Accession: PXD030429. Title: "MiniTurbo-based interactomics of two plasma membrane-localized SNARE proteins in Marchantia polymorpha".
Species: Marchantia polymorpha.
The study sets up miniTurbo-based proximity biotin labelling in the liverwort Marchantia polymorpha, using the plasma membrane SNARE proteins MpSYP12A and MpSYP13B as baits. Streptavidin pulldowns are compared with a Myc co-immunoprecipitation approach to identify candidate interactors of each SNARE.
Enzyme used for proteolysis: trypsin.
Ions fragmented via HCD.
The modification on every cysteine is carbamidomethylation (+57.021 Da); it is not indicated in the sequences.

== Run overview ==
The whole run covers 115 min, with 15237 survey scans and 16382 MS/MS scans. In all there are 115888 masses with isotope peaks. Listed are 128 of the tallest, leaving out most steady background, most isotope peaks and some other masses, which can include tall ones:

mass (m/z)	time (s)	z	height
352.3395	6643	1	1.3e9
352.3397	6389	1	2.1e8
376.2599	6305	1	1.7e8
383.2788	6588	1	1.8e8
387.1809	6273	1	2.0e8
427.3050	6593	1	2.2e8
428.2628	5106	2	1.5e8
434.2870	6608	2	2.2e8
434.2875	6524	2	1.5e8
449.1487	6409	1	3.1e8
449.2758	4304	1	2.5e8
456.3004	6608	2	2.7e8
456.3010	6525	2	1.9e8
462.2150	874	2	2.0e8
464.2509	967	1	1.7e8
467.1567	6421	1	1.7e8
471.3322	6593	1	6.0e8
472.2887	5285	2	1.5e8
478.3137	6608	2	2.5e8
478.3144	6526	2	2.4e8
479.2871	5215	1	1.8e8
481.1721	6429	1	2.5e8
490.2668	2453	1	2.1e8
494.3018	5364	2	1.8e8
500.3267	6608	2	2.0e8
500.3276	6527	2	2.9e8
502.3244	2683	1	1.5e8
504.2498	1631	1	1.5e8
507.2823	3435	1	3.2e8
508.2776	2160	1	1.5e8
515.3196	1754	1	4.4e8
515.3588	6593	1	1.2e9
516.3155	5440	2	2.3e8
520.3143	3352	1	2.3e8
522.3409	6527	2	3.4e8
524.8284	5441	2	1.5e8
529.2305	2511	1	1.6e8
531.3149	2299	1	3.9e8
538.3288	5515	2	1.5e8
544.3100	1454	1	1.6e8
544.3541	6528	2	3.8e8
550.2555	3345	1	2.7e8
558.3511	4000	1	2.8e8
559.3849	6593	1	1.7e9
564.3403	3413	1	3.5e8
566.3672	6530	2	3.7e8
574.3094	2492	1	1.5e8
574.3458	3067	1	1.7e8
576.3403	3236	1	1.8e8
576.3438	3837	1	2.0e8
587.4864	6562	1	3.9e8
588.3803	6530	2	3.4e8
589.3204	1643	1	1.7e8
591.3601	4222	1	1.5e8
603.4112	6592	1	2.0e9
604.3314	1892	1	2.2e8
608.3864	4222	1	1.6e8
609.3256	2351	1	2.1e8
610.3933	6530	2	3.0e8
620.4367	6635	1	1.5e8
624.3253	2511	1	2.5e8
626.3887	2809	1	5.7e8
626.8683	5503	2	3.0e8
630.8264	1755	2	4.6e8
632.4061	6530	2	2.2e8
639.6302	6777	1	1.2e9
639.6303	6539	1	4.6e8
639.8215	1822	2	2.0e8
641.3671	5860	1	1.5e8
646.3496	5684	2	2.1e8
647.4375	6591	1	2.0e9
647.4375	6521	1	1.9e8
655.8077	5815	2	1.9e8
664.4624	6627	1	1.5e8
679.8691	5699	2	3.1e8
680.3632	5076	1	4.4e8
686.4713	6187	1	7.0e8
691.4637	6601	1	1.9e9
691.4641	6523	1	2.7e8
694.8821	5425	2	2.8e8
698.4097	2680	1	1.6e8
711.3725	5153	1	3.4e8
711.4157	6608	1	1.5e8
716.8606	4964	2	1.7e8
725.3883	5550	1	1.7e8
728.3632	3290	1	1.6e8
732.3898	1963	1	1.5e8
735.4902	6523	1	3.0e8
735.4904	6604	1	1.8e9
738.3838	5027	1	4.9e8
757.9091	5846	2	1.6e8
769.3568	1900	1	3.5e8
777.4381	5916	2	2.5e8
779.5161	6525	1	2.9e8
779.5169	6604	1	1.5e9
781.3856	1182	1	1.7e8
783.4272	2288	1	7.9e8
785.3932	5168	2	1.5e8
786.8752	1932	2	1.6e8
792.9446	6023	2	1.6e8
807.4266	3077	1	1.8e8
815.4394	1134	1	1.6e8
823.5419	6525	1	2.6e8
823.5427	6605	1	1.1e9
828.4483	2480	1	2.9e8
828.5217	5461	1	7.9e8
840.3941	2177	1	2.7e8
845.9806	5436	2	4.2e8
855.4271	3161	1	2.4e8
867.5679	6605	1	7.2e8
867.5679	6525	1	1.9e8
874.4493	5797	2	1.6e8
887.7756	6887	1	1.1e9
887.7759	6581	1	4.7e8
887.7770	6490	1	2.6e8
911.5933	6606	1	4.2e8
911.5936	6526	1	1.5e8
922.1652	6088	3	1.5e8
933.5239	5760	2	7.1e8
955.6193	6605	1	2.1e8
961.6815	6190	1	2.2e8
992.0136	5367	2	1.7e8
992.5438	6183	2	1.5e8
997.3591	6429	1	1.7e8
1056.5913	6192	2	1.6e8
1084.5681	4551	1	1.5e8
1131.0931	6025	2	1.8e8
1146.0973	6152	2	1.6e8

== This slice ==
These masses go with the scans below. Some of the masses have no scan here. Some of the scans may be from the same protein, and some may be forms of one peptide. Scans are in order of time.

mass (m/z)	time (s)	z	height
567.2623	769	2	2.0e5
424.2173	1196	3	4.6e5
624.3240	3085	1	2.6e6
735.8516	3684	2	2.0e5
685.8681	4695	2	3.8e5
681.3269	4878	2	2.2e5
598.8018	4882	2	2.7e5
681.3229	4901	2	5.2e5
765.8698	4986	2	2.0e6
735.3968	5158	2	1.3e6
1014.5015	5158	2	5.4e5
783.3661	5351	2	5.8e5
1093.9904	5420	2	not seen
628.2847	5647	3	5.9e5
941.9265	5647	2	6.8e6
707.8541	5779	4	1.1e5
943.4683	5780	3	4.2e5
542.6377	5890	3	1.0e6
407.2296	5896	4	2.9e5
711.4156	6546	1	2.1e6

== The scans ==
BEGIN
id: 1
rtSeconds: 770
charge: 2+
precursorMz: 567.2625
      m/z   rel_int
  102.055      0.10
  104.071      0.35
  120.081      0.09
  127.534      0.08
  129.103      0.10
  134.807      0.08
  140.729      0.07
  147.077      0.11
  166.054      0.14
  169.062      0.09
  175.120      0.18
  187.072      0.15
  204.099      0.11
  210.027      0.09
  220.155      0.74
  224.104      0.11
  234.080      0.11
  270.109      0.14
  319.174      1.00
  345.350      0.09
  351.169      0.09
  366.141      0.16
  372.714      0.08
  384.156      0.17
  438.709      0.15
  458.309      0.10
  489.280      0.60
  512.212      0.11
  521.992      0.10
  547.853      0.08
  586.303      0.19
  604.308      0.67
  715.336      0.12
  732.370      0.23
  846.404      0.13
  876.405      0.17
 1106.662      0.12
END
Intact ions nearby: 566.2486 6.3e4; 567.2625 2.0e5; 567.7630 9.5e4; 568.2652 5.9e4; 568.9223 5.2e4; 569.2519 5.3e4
Peptide: EGTNQDGIGSR [99%]
Fragment assignments: y1 = 175.120, y3 = 319.174, y5 = 489.280, y6 = 604.308, y7 = 732.370, y8 = 846.404, b2 = 187.072, y7-NH3 = 715.336, b2-H2O = 169.062, b3-H2O = 270.109, b4-H2O = 384.156, b5-H2O = 512.212, a1 = 102.055

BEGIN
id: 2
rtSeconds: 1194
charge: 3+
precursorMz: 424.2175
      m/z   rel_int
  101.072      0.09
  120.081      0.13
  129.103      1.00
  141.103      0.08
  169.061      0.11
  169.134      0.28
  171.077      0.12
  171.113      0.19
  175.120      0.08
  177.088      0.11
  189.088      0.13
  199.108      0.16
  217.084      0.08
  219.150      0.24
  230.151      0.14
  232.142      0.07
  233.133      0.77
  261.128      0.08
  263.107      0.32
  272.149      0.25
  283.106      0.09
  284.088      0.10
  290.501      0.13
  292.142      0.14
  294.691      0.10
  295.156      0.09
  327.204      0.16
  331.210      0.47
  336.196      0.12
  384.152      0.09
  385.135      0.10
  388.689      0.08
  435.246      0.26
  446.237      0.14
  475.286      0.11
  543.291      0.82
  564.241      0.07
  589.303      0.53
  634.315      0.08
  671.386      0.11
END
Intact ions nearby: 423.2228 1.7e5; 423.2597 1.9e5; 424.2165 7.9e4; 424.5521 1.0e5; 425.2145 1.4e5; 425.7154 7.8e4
Peptide: QGDTPTKPDVGR [99%]
Fragment assignments: y1 = 175.120, y2 = 232.142, y3 = 331.210, y4 = 446.237, y5 = 543.291, y5++ = 272.149, y6 = 671.386, y6++ = 336.196, y8++ = 435.246, b2-NH3 = 169.061, b3-H2O = 283.106, b3-NH3 = 284.088, b4-H2O = 384.152, b4-NH3 = 385.135, a1 = 101.072, PTK internal = 327.204

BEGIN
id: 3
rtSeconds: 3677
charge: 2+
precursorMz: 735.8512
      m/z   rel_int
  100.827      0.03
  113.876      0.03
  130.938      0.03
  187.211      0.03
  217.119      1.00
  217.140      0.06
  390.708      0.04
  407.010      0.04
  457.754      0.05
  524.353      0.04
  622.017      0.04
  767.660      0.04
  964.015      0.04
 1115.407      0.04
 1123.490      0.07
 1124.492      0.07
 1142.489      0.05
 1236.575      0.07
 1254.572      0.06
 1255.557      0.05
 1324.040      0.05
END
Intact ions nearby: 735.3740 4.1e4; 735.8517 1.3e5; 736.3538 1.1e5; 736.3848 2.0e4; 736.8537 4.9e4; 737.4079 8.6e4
Peptide: unassigned

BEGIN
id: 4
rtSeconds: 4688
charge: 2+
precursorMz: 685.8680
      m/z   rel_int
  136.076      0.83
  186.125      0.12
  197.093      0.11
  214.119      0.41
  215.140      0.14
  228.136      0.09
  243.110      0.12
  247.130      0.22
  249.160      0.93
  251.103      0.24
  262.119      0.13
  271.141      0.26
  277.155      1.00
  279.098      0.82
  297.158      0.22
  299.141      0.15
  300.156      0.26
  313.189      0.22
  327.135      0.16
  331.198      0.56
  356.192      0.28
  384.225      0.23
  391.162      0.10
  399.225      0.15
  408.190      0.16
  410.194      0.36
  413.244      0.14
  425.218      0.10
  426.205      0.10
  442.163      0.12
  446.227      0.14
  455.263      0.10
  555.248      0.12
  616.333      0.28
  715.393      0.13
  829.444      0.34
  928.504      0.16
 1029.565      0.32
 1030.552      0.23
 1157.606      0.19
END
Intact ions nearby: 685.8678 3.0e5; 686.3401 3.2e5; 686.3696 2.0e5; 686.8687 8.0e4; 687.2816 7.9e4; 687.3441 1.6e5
Peptide: VNGATVNVGIDPSK [99%]
Fragment assignments: y3 = 331.198, y4 = 446.227, y6 = 616.333, y7 = 715.393, y8 = 829.444, y9 = 928.504, y10 = 1029.565, y12 = 1157.606, b2 = 214.119, b3 = 271.141, y3-H2O = 313.189, b2-NH3 = 197.093, b5-H2O = 425.218, b5-NH3 = 426.205, a2 = 186.125, NGA internal = 243.110, NVGI internal = 384.225

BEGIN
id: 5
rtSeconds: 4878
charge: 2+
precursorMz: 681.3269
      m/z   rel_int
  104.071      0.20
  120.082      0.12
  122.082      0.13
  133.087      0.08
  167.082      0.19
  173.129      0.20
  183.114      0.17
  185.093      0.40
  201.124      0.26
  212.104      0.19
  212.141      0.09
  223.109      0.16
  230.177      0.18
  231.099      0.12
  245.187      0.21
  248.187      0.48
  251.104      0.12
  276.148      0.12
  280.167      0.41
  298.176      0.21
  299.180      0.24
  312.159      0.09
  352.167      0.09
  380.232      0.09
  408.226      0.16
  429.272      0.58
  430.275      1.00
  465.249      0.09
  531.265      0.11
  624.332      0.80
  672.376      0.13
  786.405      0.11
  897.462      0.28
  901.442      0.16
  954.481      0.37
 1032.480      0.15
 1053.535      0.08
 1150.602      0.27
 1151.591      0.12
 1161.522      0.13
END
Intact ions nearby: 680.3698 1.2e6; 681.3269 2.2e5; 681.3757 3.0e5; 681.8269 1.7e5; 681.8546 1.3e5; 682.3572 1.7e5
Peptide: VTEMDNPRGETL [85%] / another sequence or form [15%]
Fragment assignments: y6 = 672.376, y7 = 786.405, y8 = 901.442, y9 = 1032.480, y10 = 1161.522, b2 = 201.124, b2-H2O = 183.114, b3-H2O = 312.159, a2 = 173.129

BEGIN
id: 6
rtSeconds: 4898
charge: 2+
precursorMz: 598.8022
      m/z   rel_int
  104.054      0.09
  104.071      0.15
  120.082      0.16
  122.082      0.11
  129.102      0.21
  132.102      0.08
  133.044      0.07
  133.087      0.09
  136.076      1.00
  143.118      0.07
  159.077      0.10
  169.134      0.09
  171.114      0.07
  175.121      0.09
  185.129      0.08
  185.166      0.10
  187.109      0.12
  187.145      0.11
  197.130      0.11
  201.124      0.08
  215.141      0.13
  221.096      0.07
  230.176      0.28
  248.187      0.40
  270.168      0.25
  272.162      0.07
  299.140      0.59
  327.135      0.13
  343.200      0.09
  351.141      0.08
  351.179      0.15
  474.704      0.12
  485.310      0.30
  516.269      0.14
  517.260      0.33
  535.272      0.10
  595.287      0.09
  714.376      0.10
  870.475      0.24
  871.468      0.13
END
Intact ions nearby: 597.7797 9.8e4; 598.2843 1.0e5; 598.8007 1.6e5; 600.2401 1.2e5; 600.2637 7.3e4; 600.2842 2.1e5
Peptide: YYGVNDPVAAK [90%]
Fragment assignments: y5 = 485.310, y7 = 714.376, y9 = 870.475, y10++ = 517.260, b2 = 327.135, y1-H2O = 129.102, y2-NH3 = 201.124, y3-NH3 = 272.162, a2 = 299.140, VA-CO internal = 143.118, PV-CO internal = 169.134, VA internal = 171.114, PV internal = 197.130, Y immonium = 136.076

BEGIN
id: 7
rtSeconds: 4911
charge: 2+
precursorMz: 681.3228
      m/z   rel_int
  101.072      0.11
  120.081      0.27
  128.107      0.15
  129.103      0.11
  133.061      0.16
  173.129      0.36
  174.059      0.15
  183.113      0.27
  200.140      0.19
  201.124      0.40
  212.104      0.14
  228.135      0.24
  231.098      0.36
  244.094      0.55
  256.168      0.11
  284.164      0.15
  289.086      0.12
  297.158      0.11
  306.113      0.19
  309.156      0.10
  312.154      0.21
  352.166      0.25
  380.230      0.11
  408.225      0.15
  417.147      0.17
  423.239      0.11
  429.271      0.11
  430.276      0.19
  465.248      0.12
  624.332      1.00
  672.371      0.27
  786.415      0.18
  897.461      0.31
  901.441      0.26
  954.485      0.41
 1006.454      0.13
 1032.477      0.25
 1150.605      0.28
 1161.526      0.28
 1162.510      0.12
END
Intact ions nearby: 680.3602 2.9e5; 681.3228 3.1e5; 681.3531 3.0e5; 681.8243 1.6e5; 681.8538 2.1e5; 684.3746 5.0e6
The same precursor as scan 5. Recurring here: that scan's b2, y6, y7, y8, y9 and y10.
Peptide: VTEMDNPRGETL [90%]
Fragment assignments: y6 = 672.371, y7 = 786.415, y8 = 901.441, y9 = 1032.477, y10 = 1161.526, b2 = 201.124, b2-H2O = 183.113, b3-H2O = 312.154, a2 = 173.129

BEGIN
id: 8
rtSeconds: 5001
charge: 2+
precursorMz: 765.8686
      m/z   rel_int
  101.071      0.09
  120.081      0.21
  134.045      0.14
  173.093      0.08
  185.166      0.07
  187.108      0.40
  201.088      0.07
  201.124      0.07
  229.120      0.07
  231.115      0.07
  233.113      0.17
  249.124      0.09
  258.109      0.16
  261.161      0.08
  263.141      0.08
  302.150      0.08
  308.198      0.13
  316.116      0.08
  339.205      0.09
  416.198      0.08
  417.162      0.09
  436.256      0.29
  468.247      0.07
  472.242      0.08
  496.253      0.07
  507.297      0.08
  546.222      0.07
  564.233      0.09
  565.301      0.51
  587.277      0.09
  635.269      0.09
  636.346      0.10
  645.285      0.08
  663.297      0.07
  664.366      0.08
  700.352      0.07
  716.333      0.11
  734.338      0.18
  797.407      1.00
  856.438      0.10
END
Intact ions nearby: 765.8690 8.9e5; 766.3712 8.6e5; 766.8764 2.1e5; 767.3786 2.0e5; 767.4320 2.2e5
Peptide: FTAEDVAPPLQEVD [99%]
Fragment assignments: y1 = 134.045, y2 = 233.113, y6 = 700.352, y7 = 797.407, b2 = 249.124, b5 = 564.233, b6 = 663.297, b7 = 734.338, b2-H2O = 231.115, b3-H2O = 302.150, b5-H2O = 546.222, b6-H2O = 645.285, b7-H2O = 716.333, TA internal = 173.093, AE internal = 201.088, EV-CO internal = 201.124, EV internal = 229.120, QE internal = 258.109, PPL internal = 308.198, AED internal = 316.116, PLQ internal = 339.205, TAED internal = 417.162, PPLQ internal = 436.256, PLQE internal = 468.247, PPLQE internal = 565.301, PPLQEV internal = 664.366, Q immonium = 101.071, F immonium = 120.081

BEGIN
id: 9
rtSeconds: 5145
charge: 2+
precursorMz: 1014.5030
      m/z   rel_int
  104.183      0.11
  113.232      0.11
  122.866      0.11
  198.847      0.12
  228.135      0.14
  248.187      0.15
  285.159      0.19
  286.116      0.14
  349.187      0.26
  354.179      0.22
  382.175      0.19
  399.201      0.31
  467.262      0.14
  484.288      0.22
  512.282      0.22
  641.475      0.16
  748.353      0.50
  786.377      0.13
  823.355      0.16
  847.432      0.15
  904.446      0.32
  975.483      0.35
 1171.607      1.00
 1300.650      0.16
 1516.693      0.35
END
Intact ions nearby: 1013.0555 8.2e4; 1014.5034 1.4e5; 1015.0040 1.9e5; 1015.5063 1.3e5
Peptide: INNGISEEPVAGVGNLDSSR [99%]
Fragment assignments: y3 = 349.187, y7 = 748.353, y8 = 847.432, y9 = 904.446, y10 = 975.483, y12 = 1171.607, y13 = 1300.650, b2 = 228.135, b4 = 399.201, b5 = 512.282, b4-NH3 = 382.175, a5 = 484.288, NNG internal = 286.116

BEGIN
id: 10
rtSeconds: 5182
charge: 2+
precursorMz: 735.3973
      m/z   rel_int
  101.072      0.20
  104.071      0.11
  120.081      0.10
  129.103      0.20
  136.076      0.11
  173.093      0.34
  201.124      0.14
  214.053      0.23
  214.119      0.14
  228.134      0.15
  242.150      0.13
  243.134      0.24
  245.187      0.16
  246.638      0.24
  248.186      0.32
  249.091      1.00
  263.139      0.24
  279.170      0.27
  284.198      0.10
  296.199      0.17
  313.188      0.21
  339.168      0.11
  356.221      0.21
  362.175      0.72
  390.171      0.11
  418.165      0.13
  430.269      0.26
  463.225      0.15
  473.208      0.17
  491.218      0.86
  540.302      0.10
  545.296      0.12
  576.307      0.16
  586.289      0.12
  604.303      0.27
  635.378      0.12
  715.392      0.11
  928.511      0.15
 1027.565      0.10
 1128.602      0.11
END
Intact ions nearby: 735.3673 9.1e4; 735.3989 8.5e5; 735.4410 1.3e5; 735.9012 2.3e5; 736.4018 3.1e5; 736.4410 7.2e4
Relative to scan 4, the neutral mass is about 99.06 Da heavier. Shared peaks include scan 4's b2. Shifted by that mass: that scan's y4 to 545.296 (y5 here), y6 to 715.392 (y7 here), y8 to 928.511 (y9 here), y9 to 1027.565 (y10 here).
Peptide: VNGATVNVGIDPSKV [85%] / another sequence or form [15%]
Fragment assignments: y4 = 430.269, y5 = 545.296, y7 = 715.392, y9 = 928.511, y10 = 1027.565, b2 = 214.119

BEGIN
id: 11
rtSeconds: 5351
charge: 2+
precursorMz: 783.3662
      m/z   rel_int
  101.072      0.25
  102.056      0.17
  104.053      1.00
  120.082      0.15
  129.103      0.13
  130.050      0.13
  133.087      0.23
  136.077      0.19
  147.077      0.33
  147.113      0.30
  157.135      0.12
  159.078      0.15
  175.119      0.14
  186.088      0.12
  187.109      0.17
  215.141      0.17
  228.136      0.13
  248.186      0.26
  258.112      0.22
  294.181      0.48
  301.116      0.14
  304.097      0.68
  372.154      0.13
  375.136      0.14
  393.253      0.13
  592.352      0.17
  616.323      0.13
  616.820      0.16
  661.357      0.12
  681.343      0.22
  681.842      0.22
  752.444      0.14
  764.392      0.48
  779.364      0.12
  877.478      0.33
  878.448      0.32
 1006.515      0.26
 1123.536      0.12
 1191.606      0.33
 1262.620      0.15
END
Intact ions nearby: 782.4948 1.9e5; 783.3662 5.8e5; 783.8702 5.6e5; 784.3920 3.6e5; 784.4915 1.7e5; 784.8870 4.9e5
Peptide: DGMAGQELGDQAVFK [99%]
Fragment assignments: y1 = 147.113, y2 = 294.181, y3 = 393.253, y5 = 592.352, y7 = 764.392, y8 = 877.478, y9 = 1006.515, y11 = 1191.606, y12 = 1262.620, b3 = 304.097, b4 = 375.136, y1-H2O = 129.103, GQ internal = 186.088, GDQ internal = 301.116, GDQA internal = 372.154, Q immonium = 101.072, E immonium = 102.056, M immonium = 104.053, F immonium = 120.082

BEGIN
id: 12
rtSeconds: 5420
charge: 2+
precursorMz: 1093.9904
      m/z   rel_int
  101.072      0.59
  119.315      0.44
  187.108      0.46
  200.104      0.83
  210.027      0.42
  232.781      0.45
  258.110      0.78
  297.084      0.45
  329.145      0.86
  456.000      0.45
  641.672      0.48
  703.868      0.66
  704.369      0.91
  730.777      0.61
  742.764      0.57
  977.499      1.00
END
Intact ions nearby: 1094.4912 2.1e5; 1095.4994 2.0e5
Peptide: no peptide assigned

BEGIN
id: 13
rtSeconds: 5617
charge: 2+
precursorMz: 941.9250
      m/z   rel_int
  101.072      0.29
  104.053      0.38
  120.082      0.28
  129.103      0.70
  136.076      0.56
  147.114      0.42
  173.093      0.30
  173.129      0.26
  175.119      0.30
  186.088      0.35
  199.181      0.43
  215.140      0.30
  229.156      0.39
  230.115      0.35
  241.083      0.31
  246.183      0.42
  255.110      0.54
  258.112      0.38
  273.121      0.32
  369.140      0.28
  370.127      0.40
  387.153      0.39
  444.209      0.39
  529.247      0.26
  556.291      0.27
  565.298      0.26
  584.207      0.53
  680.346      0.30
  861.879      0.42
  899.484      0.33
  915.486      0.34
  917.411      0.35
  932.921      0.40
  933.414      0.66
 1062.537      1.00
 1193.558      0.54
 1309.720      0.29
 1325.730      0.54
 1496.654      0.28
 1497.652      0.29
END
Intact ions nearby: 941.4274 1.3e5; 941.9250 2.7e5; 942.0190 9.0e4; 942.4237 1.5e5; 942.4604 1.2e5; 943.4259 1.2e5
Peptide: QEEMTAMGSDLSLEDVK [90%]
Fragment assignments: y1 = 147.114, y2 = 246.183, y10 = 1062.537, b2 = 258.112, b3 = 387.153, y1-H2O = 129.103, y2-NH3 = 229.156, b2-NH3 = 241.083, b3-H2O = 369.140, b3-NH3 = 370.127, a1 = 101.072, a2 = 230.115, prec-H2O++ = 932.921, prec-NH3++ = 933.414, TA internal = 173.093, M immonium = 104.053

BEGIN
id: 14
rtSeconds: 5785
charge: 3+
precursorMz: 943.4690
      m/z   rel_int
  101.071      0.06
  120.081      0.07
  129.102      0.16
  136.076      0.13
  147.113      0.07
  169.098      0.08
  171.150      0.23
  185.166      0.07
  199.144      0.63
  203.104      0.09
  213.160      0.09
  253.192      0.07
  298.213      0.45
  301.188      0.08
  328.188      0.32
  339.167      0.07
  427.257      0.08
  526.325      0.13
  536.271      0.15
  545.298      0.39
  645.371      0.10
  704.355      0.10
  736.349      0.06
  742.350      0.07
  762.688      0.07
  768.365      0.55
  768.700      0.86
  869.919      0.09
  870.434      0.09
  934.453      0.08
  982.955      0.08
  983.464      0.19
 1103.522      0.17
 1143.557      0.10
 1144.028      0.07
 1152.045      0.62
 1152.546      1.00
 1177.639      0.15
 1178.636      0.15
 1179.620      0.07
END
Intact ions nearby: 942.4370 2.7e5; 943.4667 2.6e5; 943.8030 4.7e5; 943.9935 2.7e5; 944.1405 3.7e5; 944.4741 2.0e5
Peptide: VVVLDPPGSPEPAEGSPHELSNTSEGVK [90%]
Fragment assignments: y1 = 147.113, y17++ = 869.919, y22++ = 1103.522, y23++ = 1152.045, b2 = 199.144, b3 = 298.213, b5 = 526.325, y1-H2O = 129.102, a2 = 171.150, VLD internal = 328.188, PPGS internal = 339.167, VVLD internal = 427.257, y23++ iso1 = 1152.546

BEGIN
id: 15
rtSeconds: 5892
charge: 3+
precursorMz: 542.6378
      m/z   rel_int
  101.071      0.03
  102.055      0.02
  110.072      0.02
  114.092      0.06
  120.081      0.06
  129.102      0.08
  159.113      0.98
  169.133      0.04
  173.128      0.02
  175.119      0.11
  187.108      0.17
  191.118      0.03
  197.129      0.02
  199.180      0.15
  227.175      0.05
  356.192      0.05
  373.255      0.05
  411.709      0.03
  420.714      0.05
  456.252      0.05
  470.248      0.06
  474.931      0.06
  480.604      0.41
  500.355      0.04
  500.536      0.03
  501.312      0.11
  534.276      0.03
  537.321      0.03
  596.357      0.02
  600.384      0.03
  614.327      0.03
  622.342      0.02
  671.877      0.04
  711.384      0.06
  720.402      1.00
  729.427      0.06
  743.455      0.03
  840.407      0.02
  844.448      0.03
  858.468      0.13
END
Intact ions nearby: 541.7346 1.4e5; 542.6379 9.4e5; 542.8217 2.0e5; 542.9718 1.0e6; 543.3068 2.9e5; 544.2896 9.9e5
Peptide: SVPVRKDDEVQVVR [99%]
Fragment assignments: y1 = 175.119, y3 = 373.255, y4 = 501.312, y5 = 600.384, y6 = 729.427, y7 = 844.448, y10++ = 622.342, y11++ = 671.877, y12++ = 720.402, y12+++ = 480.604, b2 = 187.108, a2 = 159.113, VP-CO internal = 169.133, VP internal = 197.129, Q immonium = 101.071, E immonium = 102.055

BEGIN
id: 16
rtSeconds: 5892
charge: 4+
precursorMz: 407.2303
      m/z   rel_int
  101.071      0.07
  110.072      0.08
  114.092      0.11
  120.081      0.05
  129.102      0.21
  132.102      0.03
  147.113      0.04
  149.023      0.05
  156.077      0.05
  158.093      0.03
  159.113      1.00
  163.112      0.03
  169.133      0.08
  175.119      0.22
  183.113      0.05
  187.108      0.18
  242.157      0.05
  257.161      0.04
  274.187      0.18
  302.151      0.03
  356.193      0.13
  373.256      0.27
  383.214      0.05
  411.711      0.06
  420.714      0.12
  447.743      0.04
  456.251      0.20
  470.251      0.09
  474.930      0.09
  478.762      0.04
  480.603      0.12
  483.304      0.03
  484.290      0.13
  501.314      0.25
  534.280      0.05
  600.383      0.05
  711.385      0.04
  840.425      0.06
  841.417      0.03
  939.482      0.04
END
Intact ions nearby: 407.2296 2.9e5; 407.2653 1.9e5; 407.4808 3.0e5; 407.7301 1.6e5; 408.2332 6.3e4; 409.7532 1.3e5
Same neutral mass as scan 15, in a different charge state and at about the same time. Recurring here: that scan's b2, y1, y3, y4, y5 and y12+++.
Peptide: SVPVRKDDEVQVVR [90%]
Fragment assignments: y1 = 175.119, y2 = 274.187, y3 = 373.256, y4 = 501.314, y5 = 600.383, y12+++ = 480.603, b2 = 187.108, y1-NH3 = 158.093, y2-NH3 = 257.161, y4-H2O = 483.304, y4-NH3 = 484.290, b7-NH3++ = 383.214, a2 = 159.113, Q immonium = 101.071

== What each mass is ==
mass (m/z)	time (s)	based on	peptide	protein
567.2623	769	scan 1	EGTNQDGIGSR	H/ACA ribonucleoprotein complex non-core subunit NAF1 (A0A176W7C2)
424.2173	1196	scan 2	QGDTPTKPDVGR	non-specific serine/threonine protein kinase (A0A176WSA1)
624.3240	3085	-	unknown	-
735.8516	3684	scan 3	unknown	-
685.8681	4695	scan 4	VNGATVNVGIDPSK	KOW domain-containing protein (A0A176VK13)
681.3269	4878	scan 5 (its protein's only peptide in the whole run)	VTEMDNPRGETL	Uncharacterized protein (A0AAF6B6N1) (rests on one peptide)
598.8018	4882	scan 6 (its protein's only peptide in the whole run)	YYGVNDPVAAK	Uncharacterized protein (A0AAF6AJZ5) (rests on one peptide)
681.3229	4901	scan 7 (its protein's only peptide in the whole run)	VTEMDNPRGETL	Uncharacterized protein (A0AAF6B6N1) (rests on one peptide)
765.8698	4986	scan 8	FTAEDVAPPLQEVD	KOW domain-containing protein (A0A176VK13)
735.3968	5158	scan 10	VNGATVNVGIDPSKV	KOW domain-containing protein (A0A176VK13)
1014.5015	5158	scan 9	INNGISEEPVAGVGNLDSSR	H/ACA ribonucleoprotein complex non-core subunit NAF1 (A0A176W7C2)
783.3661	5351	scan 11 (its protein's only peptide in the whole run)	DGMAGQELGDQAVFK	Divinyl chlorophyllide a 8-vinyl-reductase, chloroplastic (A0AAF6BKH3) (rests on one peptide)
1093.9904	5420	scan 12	unknown	-
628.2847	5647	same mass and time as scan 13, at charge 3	QEEMTAMGSDLSLEDVK	H/ACA ribonucleoprotein complex non-core subunit NAF1 (A0A176W7C2)
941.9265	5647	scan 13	QEEMTAMGSDLSLEDVK	H/ACA ribonucleoprotein complex non-core subunit NAF1 (A0A176W7C2)
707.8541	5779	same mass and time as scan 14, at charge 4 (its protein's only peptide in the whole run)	VVVLDPPGSPEPAEGSPHELSNTSEGVK	Peroxisomal ATPase PEX6 (A0AAF6AZR8) (rests on one peptide)
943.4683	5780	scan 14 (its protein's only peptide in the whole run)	VVVLDPPGSPEPAEGSPHELSNTSEGVK	Peroxisomal ATPase PEX6 (A0AAF6AZR8) (rests on one peptide)
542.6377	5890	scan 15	SVPVRKDDEVQVVR	KOW domain-containing protein (A0A176VK13)
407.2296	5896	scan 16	SVPVRKDDEVQVVR	KOW domain-containing protein (A0A176VK13)
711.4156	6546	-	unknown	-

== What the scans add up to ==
- Scans 1, 9 and 13: 3 peptides of H/ACA ribonucleoprotein complex non-core subunit NAF1 (AXG93_2255s1270, A0A176W7C2). These scans cover residues 150-160, 174-190 and 210-229 of its 895 residues.
- Scans 4, 8, 10, 15 and 16: 4 peptides of KOW domain-containing protein (AXG93_3256s1440, A0A176VK13). These scans cover residues 103-116, 146-160 and 191-204 of its 204 residues.